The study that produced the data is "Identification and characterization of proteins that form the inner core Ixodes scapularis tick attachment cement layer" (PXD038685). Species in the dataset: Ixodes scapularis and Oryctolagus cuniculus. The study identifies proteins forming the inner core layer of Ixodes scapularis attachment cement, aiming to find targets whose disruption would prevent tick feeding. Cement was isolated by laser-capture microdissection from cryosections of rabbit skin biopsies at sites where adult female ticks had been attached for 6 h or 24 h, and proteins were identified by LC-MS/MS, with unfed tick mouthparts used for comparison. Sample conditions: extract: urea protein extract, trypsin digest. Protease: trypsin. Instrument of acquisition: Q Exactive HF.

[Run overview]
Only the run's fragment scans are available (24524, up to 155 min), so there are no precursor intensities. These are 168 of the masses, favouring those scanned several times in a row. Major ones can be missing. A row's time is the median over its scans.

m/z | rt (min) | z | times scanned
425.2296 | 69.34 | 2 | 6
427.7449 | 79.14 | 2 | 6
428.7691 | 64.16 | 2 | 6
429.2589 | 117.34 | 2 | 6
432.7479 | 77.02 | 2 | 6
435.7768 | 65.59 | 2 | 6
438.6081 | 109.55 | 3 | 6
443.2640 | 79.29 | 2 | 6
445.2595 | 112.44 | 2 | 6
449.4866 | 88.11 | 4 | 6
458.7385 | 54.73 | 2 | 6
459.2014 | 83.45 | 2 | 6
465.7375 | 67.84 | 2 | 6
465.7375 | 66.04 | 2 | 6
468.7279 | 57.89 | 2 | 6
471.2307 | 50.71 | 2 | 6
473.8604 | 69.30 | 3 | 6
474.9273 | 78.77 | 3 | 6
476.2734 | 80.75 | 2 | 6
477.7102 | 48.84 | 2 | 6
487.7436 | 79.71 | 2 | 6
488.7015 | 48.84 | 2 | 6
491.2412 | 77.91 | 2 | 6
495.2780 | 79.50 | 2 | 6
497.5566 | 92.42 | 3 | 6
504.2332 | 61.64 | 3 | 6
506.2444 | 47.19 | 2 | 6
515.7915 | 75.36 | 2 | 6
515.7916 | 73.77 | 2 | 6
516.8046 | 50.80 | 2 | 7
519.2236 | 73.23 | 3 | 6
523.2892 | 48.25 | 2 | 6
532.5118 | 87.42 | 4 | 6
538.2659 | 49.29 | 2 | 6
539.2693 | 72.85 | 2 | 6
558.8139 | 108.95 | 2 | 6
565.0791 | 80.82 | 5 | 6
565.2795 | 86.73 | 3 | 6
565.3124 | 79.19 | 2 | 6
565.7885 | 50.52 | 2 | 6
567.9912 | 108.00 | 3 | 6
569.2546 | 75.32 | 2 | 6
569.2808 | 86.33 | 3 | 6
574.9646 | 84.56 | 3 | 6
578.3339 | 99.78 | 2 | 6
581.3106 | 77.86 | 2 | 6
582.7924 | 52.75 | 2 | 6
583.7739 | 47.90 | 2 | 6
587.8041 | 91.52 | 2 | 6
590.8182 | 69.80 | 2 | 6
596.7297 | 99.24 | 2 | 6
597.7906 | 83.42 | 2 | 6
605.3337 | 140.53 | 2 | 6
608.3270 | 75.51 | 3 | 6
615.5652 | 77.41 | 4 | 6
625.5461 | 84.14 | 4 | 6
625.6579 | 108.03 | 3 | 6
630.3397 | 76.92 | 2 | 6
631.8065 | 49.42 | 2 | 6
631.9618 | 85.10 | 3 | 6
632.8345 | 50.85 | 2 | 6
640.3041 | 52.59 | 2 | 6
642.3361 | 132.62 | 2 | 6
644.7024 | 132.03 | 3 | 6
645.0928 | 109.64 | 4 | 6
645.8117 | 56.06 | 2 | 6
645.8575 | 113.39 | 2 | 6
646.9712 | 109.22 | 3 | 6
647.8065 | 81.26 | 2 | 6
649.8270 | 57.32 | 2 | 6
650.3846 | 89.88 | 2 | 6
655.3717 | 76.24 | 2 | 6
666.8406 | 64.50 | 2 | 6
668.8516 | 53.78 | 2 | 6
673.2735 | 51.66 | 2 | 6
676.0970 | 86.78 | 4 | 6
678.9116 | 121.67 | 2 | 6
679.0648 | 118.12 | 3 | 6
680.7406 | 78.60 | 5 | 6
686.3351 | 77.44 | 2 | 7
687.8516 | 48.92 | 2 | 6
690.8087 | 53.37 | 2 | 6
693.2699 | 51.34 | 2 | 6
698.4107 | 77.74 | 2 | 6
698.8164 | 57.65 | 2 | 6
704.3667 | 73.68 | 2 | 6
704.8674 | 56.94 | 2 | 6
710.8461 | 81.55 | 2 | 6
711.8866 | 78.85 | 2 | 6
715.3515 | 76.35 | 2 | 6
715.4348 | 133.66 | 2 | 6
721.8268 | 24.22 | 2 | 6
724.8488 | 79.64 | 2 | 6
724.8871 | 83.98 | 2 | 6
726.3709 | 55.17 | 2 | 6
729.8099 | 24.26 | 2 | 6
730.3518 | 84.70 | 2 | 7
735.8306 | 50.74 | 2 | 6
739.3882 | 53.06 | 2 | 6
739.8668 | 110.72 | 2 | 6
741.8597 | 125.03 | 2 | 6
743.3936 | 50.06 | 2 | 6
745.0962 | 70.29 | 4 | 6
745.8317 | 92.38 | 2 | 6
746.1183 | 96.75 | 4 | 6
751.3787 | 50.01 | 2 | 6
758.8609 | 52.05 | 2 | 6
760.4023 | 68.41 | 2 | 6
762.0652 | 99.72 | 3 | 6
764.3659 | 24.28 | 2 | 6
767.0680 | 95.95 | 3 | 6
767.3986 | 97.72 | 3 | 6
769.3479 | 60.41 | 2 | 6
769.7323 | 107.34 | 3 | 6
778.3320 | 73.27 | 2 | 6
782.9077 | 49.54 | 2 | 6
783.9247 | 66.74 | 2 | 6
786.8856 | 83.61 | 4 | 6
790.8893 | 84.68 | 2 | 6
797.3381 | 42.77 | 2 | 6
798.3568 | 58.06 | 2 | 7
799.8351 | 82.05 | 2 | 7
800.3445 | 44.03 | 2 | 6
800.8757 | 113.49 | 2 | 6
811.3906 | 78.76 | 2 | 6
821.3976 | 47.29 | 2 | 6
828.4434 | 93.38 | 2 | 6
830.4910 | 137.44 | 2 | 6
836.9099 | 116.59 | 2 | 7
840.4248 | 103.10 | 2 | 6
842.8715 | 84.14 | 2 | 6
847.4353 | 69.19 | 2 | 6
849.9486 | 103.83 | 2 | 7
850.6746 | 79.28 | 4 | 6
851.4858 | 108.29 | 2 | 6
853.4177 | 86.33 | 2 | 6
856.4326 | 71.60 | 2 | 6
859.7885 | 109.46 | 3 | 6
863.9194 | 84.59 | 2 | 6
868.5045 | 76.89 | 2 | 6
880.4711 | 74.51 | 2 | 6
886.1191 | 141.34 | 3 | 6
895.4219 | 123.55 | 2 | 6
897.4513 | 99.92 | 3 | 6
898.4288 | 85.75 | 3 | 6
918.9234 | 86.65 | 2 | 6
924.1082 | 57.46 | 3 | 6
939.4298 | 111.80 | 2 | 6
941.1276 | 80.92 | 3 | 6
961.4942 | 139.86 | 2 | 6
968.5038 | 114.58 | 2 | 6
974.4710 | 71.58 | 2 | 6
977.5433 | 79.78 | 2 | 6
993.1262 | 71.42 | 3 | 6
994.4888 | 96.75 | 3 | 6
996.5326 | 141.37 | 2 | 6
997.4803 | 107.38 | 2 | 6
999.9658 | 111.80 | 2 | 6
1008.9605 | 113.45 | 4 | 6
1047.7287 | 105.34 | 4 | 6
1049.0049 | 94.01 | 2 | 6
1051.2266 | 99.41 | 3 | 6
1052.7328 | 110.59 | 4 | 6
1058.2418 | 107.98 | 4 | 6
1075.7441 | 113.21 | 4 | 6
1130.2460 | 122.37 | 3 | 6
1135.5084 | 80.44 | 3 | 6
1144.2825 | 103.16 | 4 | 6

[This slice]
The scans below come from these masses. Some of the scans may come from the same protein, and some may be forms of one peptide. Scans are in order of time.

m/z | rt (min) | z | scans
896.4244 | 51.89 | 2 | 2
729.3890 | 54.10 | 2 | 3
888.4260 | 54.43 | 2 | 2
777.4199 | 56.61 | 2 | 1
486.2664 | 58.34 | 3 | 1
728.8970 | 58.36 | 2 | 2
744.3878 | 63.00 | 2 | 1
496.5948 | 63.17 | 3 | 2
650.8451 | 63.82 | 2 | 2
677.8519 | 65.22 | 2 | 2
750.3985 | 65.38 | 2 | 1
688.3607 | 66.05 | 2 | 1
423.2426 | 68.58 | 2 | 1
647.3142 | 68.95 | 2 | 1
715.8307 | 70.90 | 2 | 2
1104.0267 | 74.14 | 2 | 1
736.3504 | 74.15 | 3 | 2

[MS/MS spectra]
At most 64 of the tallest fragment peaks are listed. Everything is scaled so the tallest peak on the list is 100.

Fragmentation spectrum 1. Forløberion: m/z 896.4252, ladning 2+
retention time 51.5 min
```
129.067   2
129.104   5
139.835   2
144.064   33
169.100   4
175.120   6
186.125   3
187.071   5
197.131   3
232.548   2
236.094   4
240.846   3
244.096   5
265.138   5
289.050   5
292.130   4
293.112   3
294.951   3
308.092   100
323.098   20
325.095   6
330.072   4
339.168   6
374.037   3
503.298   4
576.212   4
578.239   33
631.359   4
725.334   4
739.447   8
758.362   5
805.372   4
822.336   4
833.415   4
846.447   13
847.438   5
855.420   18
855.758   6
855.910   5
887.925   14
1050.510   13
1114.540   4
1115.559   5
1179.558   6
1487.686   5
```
Identified fragments: 175.120 (y1) | 503.298 (y4) | 631.359 (y5) | 846.447 (y7) | 1050.510 (y9) | 1179.558 (y10) | 1115.559 (y10-64) | 339.168 (b3-17) | 887.925 (prec-17^2)
Ranked matches:
1. QLNEQEGM[+15.9949]SQQNLTR - very likely
Source protein: Putative myosin class ii heavy chain (A0A4D5RJP2)

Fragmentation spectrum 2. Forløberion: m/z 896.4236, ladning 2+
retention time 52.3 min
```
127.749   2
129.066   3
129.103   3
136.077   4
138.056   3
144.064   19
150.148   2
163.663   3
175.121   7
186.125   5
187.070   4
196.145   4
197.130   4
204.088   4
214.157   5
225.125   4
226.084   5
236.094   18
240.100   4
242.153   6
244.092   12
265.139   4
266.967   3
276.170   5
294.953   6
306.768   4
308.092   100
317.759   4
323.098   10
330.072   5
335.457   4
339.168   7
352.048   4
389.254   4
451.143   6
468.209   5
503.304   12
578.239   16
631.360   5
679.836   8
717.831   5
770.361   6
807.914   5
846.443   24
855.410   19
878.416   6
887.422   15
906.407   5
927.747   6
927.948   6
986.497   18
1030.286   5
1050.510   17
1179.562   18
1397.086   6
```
The same precursor as scan 1. Shared peaks include scan 1's y1, y4, y5, y7, y9 and y10.
Identified fragments: 175.121 (y1) | 276.170 (y2) | 389.254 (y3) | 503.304 (y4) | 631.360 (y5) | 846.443 (y7) | 1050.510 (y9) | 1179.562 (y10) | 242.153 (b2) | 225.125 (b2-17) | 339.168 (b3-17) | 468.209 (b4-17) | 214.157 (a2) | 887.422 (prec-18^2)
Ranked matches:
1. QLNEQEGM[+15.9949]SQQNLTR - near certain
Source protein: Putative myosin class ii heavy chain (A0A4D5RJP2)

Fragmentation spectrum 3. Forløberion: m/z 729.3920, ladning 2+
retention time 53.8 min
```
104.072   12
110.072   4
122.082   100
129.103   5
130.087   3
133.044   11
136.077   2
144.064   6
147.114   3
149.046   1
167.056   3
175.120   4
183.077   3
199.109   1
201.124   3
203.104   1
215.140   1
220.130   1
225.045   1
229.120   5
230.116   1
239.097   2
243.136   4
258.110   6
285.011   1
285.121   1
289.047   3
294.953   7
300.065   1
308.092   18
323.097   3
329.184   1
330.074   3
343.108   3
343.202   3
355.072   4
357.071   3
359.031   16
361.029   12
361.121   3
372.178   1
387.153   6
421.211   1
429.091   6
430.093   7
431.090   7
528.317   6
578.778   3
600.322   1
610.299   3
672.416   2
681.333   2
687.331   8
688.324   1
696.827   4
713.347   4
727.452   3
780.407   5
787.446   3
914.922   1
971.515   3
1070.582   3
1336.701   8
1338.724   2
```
Identified fragments: 175.120 (y1) | 672.416 (y7) | 787.446 (y8) | 243.136 (b2) | 372.178 (b3) | 215.140 (a2)
Ranked matches:
1. LEEVEAN[+0.9840]ALAGGKR - long shot
Source protein: Putative myosin class ii heavy chain (A0A4D5RJP2), if the peptide is right

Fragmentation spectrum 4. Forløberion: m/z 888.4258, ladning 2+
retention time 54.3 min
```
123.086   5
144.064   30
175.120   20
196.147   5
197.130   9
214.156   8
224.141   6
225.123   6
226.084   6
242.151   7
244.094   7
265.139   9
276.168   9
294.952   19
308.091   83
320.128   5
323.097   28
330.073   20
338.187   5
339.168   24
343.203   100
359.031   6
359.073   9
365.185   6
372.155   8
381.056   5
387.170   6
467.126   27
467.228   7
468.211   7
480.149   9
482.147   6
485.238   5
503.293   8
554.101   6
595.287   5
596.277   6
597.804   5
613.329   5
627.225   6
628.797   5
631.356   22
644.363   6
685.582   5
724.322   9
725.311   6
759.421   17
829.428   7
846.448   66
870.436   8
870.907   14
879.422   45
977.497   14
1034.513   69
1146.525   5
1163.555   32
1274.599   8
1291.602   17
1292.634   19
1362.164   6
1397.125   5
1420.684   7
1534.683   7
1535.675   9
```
Relative to scan 2, the neutral mass is about 16.00 Da lighter. Shared peaks include scan 2's b2, y1, y2, y4, y5 and y7. Moved by the same mass: that scan's y9 to 1034.513, y10 to 1163.555.
Identified fragments: 175.120 (y1) | 276.168 (y2) | 503.293 (y4) | 631.356 (y5) | 759.421 (y6) | 846.448 (y7) | 977.497 (y8) | 1034.513 (y9) | 1163.555 (y10) | 1291.602 (y11) | 242.151 (b2) | 485.238 (b4) | 829.428 (y7-17) | 1146.525 (y10-17) | 224.141 (b2-18) | 225.123 (b2-17) | 338.187 (b3-18) | 339.168 (b3-17) | 467.228 (b4-18) | 468.211 (b4-17) | 595.287 (b5-18) | 596.277 (b5-17) | 725.311 (b6-17) | 214.156 (a2) | 879.422 (prec-18^2) | 226.084 (NE-18 internal) | 244.094 (NE internal) | 372.155 (NEQ internal)
Ranked matches:
1. QLNEQEGMSQQNLTR - near certain
Source protein: Putative myosin class ii heavy chain (A0A4D5RJP2)

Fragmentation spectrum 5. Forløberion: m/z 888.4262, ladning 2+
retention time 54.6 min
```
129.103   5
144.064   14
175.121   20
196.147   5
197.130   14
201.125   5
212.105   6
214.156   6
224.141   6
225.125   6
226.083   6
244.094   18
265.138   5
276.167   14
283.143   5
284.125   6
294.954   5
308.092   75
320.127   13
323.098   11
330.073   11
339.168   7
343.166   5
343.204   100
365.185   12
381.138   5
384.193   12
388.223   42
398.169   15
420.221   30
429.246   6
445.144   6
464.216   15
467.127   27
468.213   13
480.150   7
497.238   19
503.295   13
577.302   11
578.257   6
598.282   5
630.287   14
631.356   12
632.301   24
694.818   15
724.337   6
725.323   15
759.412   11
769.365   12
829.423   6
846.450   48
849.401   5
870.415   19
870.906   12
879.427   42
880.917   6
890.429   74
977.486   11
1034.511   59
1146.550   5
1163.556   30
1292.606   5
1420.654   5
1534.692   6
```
Same precursor as scan 4 and at about the same time. Recurring here: scan 4's y2, y4, y5, y6, y7, y8, y9 and y10.
Identified fragments: 175.121 (y1) | 276.167 (y2) | 503.295 (y4) | 631.356 (y5) | 759.412 (y6) | 846.450 (y7) | 977.486 (y8) | 1034.511 (y9) | 1163.556 (y10) | 1420.654 (y12) | 1534.692 (y13) | 829.423 (y7-17) | 224.141 (b2-18) | 225.125 (b2-17) | 339.168 (b3-17) | 468.213 (b4-17) | 724.337 (b6-18) | 725.323 (b6-17) | 214.156 (a2) | 879.427 (prec-18^2)
Ranked matches:
1. QLNEQEGMSQQNLTR - near certain
Source protein: Putative myosin class ii heavy chain (A0A4D5RJP2)

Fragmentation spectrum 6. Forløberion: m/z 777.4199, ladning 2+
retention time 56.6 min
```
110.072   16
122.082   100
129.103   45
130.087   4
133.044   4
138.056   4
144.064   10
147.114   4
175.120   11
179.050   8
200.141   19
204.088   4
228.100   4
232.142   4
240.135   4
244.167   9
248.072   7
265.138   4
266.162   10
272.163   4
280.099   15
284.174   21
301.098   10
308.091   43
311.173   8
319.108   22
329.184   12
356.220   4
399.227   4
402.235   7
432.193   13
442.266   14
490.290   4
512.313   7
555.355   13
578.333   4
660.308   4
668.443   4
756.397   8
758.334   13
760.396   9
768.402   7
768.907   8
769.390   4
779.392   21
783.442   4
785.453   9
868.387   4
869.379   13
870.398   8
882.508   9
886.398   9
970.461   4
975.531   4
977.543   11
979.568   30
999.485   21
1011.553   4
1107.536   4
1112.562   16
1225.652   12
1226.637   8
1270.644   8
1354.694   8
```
Identified fragments: 147.114 (y1) | 284.174 (y2) | 758.334 (y6) | 886.398 (y7) | 999.485 (y8) | 1112.562 (y9) | 1225.652 (y10) | 1354.694 (y11) | 200.141 (b2) | 329.184 (b3) | 442.266 (b4) | 555.355 (b5) | 668.443 (b6) | 129.103 (y1-18) | 130.087 (y1-17) | 266.162 (y2-18) | 868.387 (y7-18) | 869.379 (y7-17) | 311.173 (b3-18) | 768.907 (prec-17^2) | 356.220 (ELL internal) | 110.072 (H immonium)
Ranked matches:
1. AKELLLQTEEDHK - near certain
Source protein: Putative myosin class ii heavy chain (A0A4D5RJP2)

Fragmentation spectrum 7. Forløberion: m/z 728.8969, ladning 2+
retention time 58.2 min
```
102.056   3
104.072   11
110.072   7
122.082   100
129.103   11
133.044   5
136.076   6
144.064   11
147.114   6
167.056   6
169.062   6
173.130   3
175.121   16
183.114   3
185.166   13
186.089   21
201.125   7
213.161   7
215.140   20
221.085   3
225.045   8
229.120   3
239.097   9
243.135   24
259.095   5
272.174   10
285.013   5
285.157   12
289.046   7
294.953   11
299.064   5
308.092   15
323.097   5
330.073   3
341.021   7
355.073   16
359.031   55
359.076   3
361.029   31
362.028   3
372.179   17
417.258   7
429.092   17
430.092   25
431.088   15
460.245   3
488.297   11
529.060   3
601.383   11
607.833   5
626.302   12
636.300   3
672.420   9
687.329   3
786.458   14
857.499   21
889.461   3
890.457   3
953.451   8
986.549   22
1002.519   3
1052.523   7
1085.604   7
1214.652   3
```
Identified fragments: 175.121 (y1) | 417.258 (y4) | 488.297 (y5) | 601.383 (y6) | 672.420 (y7) | 786.458 (y8) | 857.499 (y9) | 986.549 (y10) | 1085.604 (y11) | 1214.652 (y12) | 607.833 (y12^2) | 243.135 (b2) | 372.179 (b3) | 215.140 (a2) | 186.089 (AGG internal) | 102.056 (E immonium)
Ranked matches:
1. LEEVEANALAGGKR - near certain
Source protein: Putative myosin class ii heavy chain (A0A4D5RJP2)

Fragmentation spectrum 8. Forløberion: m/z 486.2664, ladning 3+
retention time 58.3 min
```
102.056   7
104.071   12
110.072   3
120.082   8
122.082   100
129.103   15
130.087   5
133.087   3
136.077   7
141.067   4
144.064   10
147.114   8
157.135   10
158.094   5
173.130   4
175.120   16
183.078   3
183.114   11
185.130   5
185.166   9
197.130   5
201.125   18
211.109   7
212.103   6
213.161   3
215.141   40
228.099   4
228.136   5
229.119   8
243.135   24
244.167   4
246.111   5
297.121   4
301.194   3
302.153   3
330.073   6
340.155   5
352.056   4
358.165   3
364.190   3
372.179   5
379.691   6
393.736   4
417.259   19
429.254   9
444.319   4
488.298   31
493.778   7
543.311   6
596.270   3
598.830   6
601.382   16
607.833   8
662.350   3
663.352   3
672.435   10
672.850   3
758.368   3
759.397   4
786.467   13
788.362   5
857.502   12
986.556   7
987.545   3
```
Same neutral mass as scan 7, in a different charge state and at about the same time. Shared peaks include scan 7's y1, y4, y5, y6, y8, y9, y10 and y12^2.
Identified fragments: 175.120 (y1) | 417.259 (y4) | 488.298 (y5) | 601.382 (y6) | 301.194 (y6^2) | 786.467 (y8) | 393.736 (y8^2) | 857.502 (y9) | 429.254 (y9^2) | 986.556 (y10) | 493.778 (y10^2) | 543.311 (y11^2) | 607.833 (y12^2) | 243.135 (b2) | 372.179 (b3) | 158.094 (y1-17) | 598.830 (y12-18^2) | 663.352 (y13-18^2) | 215.141 (a2) | 340.155 (EEV-18 internal) | 358.165 (EEV internal) | 102.056 (E immonium)
Ranked matches:
1. LEEVEANALAGGKR - near certain
Source protein: Putative myosin class ii heavy chain (A0A4D5RJP2)

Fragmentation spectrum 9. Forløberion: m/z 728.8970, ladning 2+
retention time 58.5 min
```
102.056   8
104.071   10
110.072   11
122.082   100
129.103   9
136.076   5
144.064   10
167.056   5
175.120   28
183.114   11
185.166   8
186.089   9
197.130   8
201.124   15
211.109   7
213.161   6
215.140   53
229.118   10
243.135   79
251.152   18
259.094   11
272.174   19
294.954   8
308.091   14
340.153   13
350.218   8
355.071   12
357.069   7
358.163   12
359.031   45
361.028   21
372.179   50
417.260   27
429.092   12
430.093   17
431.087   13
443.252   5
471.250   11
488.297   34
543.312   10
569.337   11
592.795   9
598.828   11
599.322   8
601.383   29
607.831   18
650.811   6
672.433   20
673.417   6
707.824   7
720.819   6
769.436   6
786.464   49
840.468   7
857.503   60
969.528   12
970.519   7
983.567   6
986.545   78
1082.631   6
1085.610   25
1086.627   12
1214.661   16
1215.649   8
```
The same precursor as scan 7 and at about the same time. Recurring here: scan 7's y5, y6, y8, y9, y10, y11, y12 and y12^2.
Identified fragments: 175.120 (y1) | 417.260 (y4) | 488.297 (y5) | 601.383 (y6) | 786.464 (y8) | 857.503 (y9) | 986.545 (y10) | 1085.610 (y11) | 543.312 (y11^2) | 1214.661 (y12) | 607.831 (y12^2) | 243.135 (b2) | 372.179 (b3) | 471.250 (b4) | 769.436 (y8-17) | 840.468 (y9-17) | 969.528 (y10-17) | 598.828 (y12-18^2) | 599.322 (y12-17^2) | 215.140 (a2) | 443.252 (a4) | 186.089 (AN internal) | 201.124 (EV-28 internal) | 211.109 (EV-18 internal) | 229.118 (EV internal) | 259.094 (EE internal) | 340.153 (EEV-18 internal) | 358.163 (EEV internal) | 102.056 (E immonium)
Ranked matches:
1. LEEVEANALAGGKR - near certain
Source protein: Putative myosin class ii heavy chain (A0A4D5RJP2)

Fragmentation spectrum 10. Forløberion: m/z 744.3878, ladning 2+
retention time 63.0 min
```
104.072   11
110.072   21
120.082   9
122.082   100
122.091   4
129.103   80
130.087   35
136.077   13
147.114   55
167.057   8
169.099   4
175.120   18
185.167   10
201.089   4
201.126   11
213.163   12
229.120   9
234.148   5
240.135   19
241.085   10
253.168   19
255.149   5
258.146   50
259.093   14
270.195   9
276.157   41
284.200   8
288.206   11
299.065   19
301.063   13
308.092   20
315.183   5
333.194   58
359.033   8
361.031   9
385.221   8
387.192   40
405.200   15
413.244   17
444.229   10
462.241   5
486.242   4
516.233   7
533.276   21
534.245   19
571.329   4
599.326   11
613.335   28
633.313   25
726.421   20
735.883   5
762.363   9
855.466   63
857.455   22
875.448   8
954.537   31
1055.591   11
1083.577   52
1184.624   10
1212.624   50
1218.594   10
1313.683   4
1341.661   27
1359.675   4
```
Identified fragments: 147.114 (y1) | 276.157 (y2) | 405.200 (y3) | 534.245 (y4) | 633.313 (y5) | 762.363 (y6) | 875.448 (y7) | 1218.594 (y10) | 270.195 (b2) | 385.221 (b3) | 613.335 (b5) | 726.421 (b6) | 855.466 (b7) | 954.537 (b8) | 1083.577 (b9) | 1212.624 (b10) | 1341.661 (b11) | 129.103 (y1-18) | 130.087 (y1-17) | 258.146 (y2-18) | 387.192 (y3-18) | 516.233 (y4-18) | 253.168 (b2-17) | 1184.624 (a10) | 735.883 (prec-17^2) | 201.126 (VE-28 internal) | 229.120 (VE internal) | 241.085 (EE-18 internal) | 259.093 (EE internal)
Ranked matches:
1. IRDVEIEVEEEK - near certain
Source protein: Putative myosin class ii heavy chain (A0A4D5RJP2)

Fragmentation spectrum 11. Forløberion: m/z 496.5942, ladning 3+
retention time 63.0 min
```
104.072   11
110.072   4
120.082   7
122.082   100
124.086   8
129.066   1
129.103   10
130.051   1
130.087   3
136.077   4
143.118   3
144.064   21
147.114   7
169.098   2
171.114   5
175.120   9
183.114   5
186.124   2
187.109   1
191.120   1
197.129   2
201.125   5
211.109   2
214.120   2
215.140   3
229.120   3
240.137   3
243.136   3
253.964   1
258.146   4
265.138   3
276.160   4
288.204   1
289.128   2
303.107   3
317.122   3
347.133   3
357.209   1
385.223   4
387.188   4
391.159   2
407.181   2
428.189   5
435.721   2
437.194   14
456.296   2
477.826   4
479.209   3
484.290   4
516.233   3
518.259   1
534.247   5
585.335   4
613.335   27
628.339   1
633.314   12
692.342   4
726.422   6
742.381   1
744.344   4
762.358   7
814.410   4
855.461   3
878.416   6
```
The same neutral mass as scan 10, in a different charge state and at about the same time. The peaks in common include that scan's b5, b6, b7, y1, y2, y4, y5 and y6.
Identified fragments: 147.114 (y1) | 276.160 (y2) | 534.247 (y4) | 633.314 (y5) | 762.358 (y6) | 385.223 (b3) | 484.290 (b4) | 613.335 (b5) | 726.422 (b6) | 855.461 (b7) | 129.103 (y1-18) | 130.087 (y1-17) | 258.146 (y2-18) | 387.188 (y3-18) | 516.233 (y4-18) | 744.344 (y6-18) | 456.296 (a4)
Ranked matches:
1. IRDVEIEVEEEK - near certain
Source protein: Putative myosin class ii heavy chain (A0A4D5RJP2)

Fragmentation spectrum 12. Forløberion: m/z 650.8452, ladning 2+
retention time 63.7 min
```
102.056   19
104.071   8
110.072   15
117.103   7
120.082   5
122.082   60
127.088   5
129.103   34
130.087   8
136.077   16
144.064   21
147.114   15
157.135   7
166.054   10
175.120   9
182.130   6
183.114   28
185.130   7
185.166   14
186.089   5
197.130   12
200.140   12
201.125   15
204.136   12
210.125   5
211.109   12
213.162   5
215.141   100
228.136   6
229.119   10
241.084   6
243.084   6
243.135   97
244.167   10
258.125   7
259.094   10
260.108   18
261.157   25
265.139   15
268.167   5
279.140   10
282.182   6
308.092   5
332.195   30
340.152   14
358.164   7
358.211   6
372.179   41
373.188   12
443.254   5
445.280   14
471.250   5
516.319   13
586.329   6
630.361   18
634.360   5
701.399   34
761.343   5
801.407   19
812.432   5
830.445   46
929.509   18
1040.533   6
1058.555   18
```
Against scan 8, this peptide measures about 156.10 Da lighter. Shared peaks include that scan's b2 and b3. Moved by the same mass: scan 8's y4 to 261.157 (y3 here), y5 to 332.195 (y4 here), y6 to 445.280 (y5 here), y8 to 630.361 (y7 here), y9 to 701.399 (y8 here).
Identified fragments: 147.114 (y1) | 204.136 (y2) | 261.157 (y3) | 332.195 (y4) | 445.280 (y5) | 516.319 (y6) | 630.361 (y7) | 701.399 (y8) | 830.445 (y9) | 929.509 (y10) | 1058.555 (y11) | 243.135 (b2) | 372.179 (b3) | 471.250 (b4) | 1040.533 (b10) | 129.103 (y1-18) | 130.087 (y1-17) | 812.432 (y9-18) | 215.141 (a2) | 443.254 (a4) | 157.135 (AL-28 internal) | 185.130 (AL internal) | 186.089 (AN internal) | 201.125 (EV-28 internal) | 211.109 (EV-18 internal) | 229.119 (EV internal) | 241.084 (EE-18 internal) | 259.094 (EE internal) | 340.152 (EEV-18 internal) | 358.164 (EEV internal) | 102.056 (E immonium)
Ranked matches:
1. LEEVEANALAGGK - near certain
Source protein: Putative myosin class ii heavy chain (A0A4D5RJP2)

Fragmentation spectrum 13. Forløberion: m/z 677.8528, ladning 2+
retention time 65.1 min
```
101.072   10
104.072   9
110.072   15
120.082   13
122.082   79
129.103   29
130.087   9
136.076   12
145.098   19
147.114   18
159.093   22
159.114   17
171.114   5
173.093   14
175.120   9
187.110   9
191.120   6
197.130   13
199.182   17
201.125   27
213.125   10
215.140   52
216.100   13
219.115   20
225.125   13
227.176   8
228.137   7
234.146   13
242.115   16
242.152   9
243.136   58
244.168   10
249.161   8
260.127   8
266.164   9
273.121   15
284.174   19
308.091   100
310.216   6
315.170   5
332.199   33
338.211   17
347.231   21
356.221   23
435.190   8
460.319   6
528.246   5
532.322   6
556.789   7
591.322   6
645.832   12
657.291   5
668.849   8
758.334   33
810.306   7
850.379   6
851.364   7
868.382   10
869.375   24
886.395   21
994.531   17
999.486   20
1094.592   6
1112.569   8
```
Against scan 6, this peptide measures about 199.13 Da lighter. The peaks in common include that scan's y1, y2, y6, y7, y8 and y9. Shifted by that mass: scan 6's b4 to 243.136 (b2 here), b5 to 356.221 (b3 here).
Identified fragments: 147.114 (y1) | 284.174 (y2) | 528.246 (y4) | 657.291 (y5) | 758.334 (y6) | 886.395 (y7) | 999.486 (y8) | 1112.569 (y9) | 556.789 (y9^2) | 243.136 (b2) | 356.221 (b3) | 129.103 (y1-18) | 130.087 (y1-17) | 266.164 (y2-18) | 868.382 (y7-18) | 869.375 (y7-17) | 435.190 (y7-17^2) | 225.125 (b2-18) | 338.211 (b3-18) | 215.140 (a2) | 668.849 (prec-18^2) | 101.072 (Q immonium) | 110.072 (H immonium)
Ranked matches:
1. ELLLQTEEDHK - near certain
Source protein: Putative myosin class ii heavy chain (A0A4D5RJP2)

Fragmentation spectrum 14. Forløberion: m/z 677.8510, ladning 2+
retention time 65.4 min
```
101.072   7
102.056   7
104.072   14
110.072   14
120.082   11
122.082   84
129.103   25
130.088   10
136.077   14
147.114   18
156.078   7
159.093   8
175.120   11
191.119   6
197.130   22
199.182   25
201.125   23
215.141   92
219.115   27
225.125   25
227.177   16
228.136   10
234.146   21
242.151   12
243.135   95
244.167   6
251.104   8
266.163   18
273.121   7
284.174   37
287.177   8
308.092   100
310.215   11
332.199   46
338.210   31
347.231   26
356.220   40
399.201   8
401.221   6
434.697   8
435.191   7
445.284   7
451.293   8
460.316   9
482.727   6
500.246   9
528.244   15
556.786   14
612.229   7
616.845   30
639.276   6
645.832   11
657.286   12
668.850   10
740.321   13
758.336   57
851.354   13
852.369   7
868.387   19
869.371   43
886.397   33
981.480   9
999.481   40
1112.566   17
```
The same precursor as scan 13 and at about the same time. Shared peaks include scan 13's y2, y4, y5, y6, y7, y8, y9 and y9^2.
Identified fragments: 147.114 (y1) | 284.174 (y2) | 399.201 (y3) | 528.244 (y4) | 657.286 (y5) | 758.336 (y6) | 886.397 (y7) | 999.481 (y8) | 500.246 (y8^2) | 1112.566 (y9) | 556.786 (y9^2) | 243.135 (b2) | 356.220 (b3) | 129.103 (y1-18) | 130.088 (y1-17) | 266.163 (y2-18) | 639.276 (y5-18) | 740.321 (y6-18) | 868.387 (y7-18) | 869.371 (y7-17) | 434.697 (y7-18^2) | 435.191 (y7-17^2) | 225.125 (b2-18) | 338.210 (b3-18) | 451.293 (b4-18) | 102.056 (a1) | 215.141 (a2) | 668.850 (prec-18^2) | 199.182 (LL-28 internal) | 227.177 (LL internal) | 242.151 (LQ internal) | 101.072 (Q immonium) | 110.072 (H immonium)
Ranked matches:
1. ELLLQTEEDHK - near certain
Source protein: Putative myosin class ii heavy chain (A0A4D5RJP2)

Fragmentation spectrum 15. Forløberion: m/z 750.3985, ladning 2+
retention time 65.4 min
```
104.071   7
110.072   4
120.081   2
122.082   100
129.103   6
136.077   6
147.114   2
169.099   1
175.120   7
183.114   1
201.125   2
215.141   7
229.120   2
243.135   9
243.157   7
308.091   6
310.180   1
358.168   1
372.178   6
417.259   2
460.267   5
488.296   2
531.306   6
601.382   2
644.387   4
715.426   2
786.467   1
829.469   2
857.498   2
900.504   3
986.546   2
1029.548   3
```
Against scan 9, this peptide measures about 43.00 Da heavier. Shared peaks include scan 9's b2, b3 and y1. Shifted by that mass: that scan's y4 to 460.267, y5 to 531.306, y6 to 644.387, y8 to 829.469, y9 to 900.504.
Identified fragments: 175.120 (y1) | 460.267 (y4) | 531.306 (y5) | 644.387 (y6) | 715.426 (y7) | 829.469 (y8) | 900.504 (y9) | 1029.548 (y10) | 243.135 (b2) | 372.178 (b3) | 215.141 (a2)
Ranked matches:
1. LEEVEANALAGGK[+43.0058]R - likely
Source protein: Putative myosin class ii heavy chain (A0A4D5RJP2), if the peptide is right

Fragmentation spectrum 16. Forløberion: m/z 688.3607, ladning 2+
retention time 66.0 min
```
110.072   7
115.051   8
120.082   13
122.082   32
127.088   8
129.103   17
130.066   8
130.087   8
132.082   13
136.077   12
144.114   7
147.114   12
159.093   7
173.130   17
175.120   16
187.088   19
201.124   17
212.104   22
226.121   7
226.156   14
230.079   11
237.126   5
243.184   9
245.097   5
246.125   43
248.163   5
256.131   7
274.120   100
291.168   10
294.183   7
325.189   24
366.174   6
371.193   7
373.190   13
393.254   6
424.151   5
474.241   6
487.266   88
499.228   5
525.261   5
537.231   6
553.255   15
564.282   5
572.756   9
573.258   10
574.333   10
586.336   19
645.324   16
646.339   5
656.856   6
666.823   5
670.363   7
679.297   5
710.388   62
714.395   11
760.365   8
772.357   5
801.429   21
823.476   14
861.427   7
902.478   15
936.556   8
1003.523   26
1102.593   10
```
Identified fragments: 175.120 (y1) | 487.266 (y5) | 586.336 (y6) | 714.395 (y7) | 801.429 (y8) | 902.478 (y9) | 1003.523 (y10) | 1102.593 (y11) | 274.120 (b2) | 373.190 (b3) | 474.241 (b4) | 246.125 (a2) | 115.051 (GG internal) | 173.130 (VT-28 internal) | 201.124 (VT internal) | 212.104 (PGG internal) | 325.189 (QVP internal) | 159.093 (W immonium)
Ranked matches:
1. SWVTTSQVPGGTR - very likely
Source protein: Putative myosin class ii heavy chain (A0A4D5RJP2)

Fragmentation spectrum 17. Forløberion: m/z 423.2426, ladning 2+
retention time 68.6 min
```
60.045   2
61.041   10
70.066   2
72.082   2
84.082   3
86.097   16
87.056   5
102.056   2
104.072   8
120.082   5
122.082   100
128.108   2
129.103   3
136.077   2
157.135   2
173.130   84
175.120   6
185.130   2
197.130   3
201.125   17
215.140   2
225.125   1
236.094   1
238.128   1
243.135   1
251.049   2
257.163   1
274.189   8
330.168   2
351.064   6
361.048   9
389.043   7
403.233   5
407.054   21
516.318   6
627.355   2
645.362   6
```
Identified fragments: 175.120 (y1) | 274.189 (y2) | 403.233 (y3) | 516.318 (y4) | 645.362 (y5) | 201.125 (b2) | 330.168 (b3) | 257.163 (y2-17) | 627.355 (y5-18) | 60.045 (a1) | 173.130 (a2) | 215.140 (LE-28 internal) | 225.125 (LE-18 internal) | 243.135 (LE internal) | 72.082 (V immonium) | 86.097 (L/I immonium) | 102.056 (E immonium)
Ranked matches:
1. SLEIEVR - very likely
Source protein: Putative myosin class ii heavy chain (A0A4D5RJP2)

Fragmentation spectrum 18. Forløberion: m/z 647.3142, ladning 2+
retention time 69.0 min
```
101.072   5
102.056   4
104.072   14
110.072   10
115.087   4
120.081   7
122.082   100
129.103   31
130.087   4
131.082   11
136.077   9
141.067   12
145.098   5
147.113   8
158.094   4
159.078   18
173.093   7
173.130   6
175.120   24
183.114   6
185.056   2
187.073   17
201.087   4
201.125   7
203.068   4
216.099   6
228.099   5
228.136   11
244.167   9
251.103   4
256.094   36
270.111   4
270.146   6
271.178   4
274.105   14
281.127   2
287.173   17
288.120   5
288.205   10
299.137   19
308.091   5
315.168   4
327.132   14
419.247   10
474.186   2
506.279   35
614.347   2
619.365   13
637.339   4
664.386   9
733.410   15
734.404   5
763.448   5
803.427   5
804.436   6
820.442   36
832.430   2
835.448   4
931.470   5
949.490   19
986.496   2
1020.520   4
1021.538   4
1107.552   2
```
Identified fragments: 175.120 (y1) | 288.205 (y2) | 419.247 (y3) | 506.279 (y4) | 619.365 (y5) | 733.410 (y6) | 820.442 (y7) | 949.490 (y8) | 1020.520 (y9) | 1107.552 (y10) | 187.073 (b2) | 274.105 (b3) | 474.186 (b5) | 158.094 (y1-17) | 271.178 (y2-17) | 931.470 (y8-18) | 256.094 (b3-18) | 327.132 (b4-18) | 159.078 (a2) | 173.093 (AE-28 internal) | 173.130 (LS-28 internal) | 183.114 (LS-18 internal) | 185.056 (DS-18 internal) | 201.087 (AE internal) | 201.125 (LS internal) | 203.068 (DS internal) | 228.136 (NL internal) | 270.111 (SAE-18 internal) | 288.120 (SAE internal) | 315.168 (SNL internal) | 102.056 (E immonium)
Ranked matches:
1. ADSAESNLSMIR - near certain
Source protein: Putative myosin class ii heavy chain (A0A4D5RJP2)

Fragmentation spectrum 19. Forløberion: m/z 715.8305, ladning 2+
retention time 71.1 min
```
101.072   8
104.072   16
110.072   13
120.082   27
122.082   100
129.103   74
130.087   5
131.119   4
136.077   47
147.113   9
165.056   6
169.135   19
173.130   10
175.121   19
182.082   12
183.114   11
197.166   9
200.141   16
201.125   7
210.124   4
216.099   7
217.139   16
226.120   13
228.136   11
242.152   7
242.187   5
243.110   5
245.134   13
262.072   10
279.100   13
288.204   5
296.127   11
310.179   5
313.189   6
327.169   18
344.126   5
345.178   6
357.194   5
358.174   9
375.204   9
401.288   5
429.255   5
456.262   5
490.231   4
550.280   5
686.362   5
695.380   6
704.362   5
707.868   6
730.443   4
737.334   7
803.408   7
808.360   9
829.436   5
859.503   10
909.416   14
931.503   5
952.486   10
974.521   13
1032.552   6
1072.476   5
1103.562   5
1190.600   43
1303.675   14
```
Identified fragments: 182.082 (y1) | 296.127 (y2) | 228.136 (b2) | 375.204 (b3) | 704.362 (b6) | 279.100 (y2-17) | 210.124 (b2-18) | 357.194 (b3-18) | 358.174 (b3-17) | 456.262 (b4-18) | 686.362 (b6-18) | 101.072 (a1) | 200.141 (a2) | 120.082 (F immonium) | 136.077 (Y immonium)
Ranked matches:
1. QVFVTEESSQNY - very likely
Source protein: Putative myosin class ii heavy chain (A0A4D5RJP2)
Probable co-eluting peptide: KISEDESIEILR [z=2] - 175.121 (y1) | 242.187 (b2) | 288.204 (y2) | 401.288 (y3) | 974.521 (y8) | 1103.562 (y9) | 1190.600 (y10) | 1303.675 (y11)

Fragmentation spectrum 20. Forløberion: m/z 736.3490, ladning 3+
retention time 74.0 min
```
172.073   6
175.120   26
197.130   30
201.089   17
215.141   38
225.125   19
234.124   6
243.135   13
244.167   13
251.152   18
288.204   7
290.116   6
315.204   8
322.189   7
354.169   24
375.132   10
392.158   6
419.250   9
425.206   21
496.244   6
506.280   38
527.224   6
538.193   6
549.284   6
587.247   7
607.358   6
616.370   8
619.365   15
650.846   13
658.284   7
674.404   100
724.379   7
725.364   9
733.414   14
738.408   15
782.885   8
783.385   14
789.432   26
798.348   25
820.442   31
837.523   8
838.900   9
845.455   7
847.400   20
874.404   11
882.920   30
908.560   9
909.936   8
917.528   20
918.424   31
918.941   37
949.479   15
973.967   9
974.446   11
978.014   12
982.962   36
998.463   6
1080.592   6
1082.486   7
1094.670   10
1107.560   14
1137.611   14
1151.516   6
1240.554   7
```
Against scan 18, this peptide measures about 913.41 Da heavier. The peaks in common include scan 18's y2, y3, y4, y5, y6, y7, y8 and y10.
Identified fragments: 175.120 (y1) | 288.204 (y2) | 419.250 (y3) | 506.280 (y4) | 619.365 (y5) | 733.414 (y6) | 820.442 (y7) | 949.479 (y8) | 1107.560 (y10) | 725.364 (y13^2) | 782.885 (y14^2) | 847.400 (y15^2) | 882.920 (y16^2) | 918.424 (y17^2) | 982.962 (y18^2) | 243.135 (b2) | 838.900 (y15-17^2) | 874.404 (y16-17^2) | 909.936 (y17-17^2) | 973.967 (y18-18^2) | 974.446 (y18-17^2) | 225.125 (b2-18) | 354.169 (b3-18) | 425.206 (b4-18) | 496.244 (b5-18) | 1082.486 (b10-18) | 1240.554 (b12-18) | 215.141 (a2) | 201.089 (EA internal) | 783.385 (y14^2 iso1)
Ranked matches:
1. ELEAAEDRADSAESNLSMIR - near certain
Source protein: Putative myosin class ii heavy chain (A0A4D5RJP2)

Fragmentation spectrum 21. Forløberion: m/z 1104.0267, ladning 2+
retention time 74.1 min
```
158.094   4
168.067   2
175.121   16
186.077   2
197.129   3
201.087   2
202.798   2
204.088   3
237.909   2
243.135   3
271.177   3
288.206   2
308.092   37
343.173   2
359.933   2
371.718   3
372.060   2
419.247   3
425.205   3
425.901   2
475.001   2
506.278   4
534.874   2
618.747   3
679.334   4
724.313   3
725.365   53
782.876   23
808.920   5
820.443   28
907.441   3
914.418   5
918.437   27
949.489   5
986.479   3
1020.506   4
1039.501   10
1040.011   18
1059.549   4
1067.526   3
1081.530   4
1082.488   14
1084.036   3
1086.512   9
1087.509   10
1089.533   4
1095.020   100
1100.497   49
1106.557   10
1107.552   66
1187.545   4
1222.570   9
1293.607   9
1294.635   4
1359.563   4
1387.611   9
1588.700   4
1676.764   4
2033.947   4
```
The same neutral mass as scan 20, in a different charge state and at about the same time. The peaks in common include that scan's y3, y4, y7, y8, y10, y13^2, y14^2 and y17^2.
Identified fragments: 175.121 (y1) | 288.206 (y2) | 419.247 (y3) | 506.278 (y4) | 820.443 (y7) | 949.489 (y8) | 1020.506 (y9) | 1107.552 (y10) | 1222.570 (y11) | 1293.607 (y12) | 725.365 (y13^2) | 782.876 (y14^2) | 918.437 (y17^2) | 1039.501 (y19^2) | 243.135 (b2) | 914.418 (b8) | 1100.497 (b10) | 1187.545 (b11) | 1387.611 (b13) | 1588.700 (b15) | 158.094 (y1-17) | 271.177 (y2-17) | 1089.533 (y10-18) | 1676.764 (y15-17) | 425.205 (b4-18) | 1082.488 (b10-18) | 1095.020 (prec-18^2) | 201.087 (EA internal) | 343.173 (DRA internal) | 1040.011 (y19^2 iso1)
Ranked matches:
1. ELEAAEDRADSAESNLSMIR - near certain
Source protein: Putative myosin class ii heavy chain (A0A4D5RJP2)

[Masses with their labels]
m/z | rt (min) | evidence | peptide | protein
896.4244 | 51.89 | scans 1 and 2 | QLNEQEGM[+15.9949]SQQNLTR | Putative myosin class ii heavy chain (A0A4D5RJP2)
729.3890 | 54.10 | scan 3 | LEEVEAN[+0.9840]ALAGGKR (only a guess) | Putative myosin class ii heavy chain (A0A4D5RJP2), if the peptide is right
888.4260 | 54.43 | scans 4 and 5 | QLNEQEGMSQQNLTR | Putative myosin class ii heavy chain (A0A4D5RJP2)
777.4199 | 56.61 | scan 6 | AKELLLQTEEDHK | Putative myosin class ii heavy chain (A0A4D5RJP2)
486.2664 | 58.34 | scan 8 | LEEVEANALAGGKR | Putative myosin class ii heavy chain (A0A4D5RJP2)
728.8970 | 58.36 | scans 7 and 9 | LEEVEANALAGGKR | Putative myosin class ii heavy chain (A0A4D5RJP2)
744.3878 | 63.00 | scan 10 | IRDVEIEVEEEK | Putative myosin class ii heavy chain (A0A4D5RJP2)
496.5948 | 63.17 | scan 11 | IRDVEIEVEEEK | Putative myosin class ii heavy chain (A0A4D5RJP2)
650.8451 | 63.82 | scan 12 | LEEVEANALAGGK | Putative myosin class ii heavy chain (A0A4D5RJP2)
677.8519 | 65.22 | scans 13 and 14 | ELLLQTEEDHK | Putative myosin class ii heavy chain (A0A4D5RJP2)
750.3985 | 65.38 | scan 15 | LEEVEANALAGGK[+43.0058]R (uncertain) | Putative myosin class ii heavy chain (A0A4D5RJP2), if the peptide is right
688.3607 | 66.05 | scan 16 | SWVTTSQVPGGTR | Putative myosin class ii heavy chain (A0A4D5RJP2)
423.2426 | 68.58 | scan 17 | SLEIEVR | Putative myosin class ii heavy chain (A0A4D5RJP2)
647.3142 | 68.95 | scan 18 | ADSAESNLSMIR | Putative myosin class ii heavy chain (A0A4D5RJP2)
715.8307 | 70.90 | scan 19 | QVFVTEESSQNY | Putative myosin class ii heavy chain (A0A4D5RJP2)
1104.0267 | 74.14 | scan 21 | ELEAAEDRADSAESNLSMIR | Putative myosin class ii heavy chain (A0A4D5RJP2)
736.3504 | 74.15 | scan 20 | ELEAAEDRADSAESNLSMIR | Putative myosin class ii heavy chain (A0A4D5RJP2)

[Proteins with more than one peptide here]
- Scans 1, 2, 4, 5, 6, 7, 8, 9, 10, 11, 12, 13, 14, 16, 17, 18, 19, 20 and 21: 11 peptides of Putative myosin class ii heavy chain (A0A4D5RJP2). These scans cover residues 708-714, 720-733, 742-753, 770-782, 804-818, 825-844 and 849-873 of its 873 residues. Scans 3 and 15 may belong here too.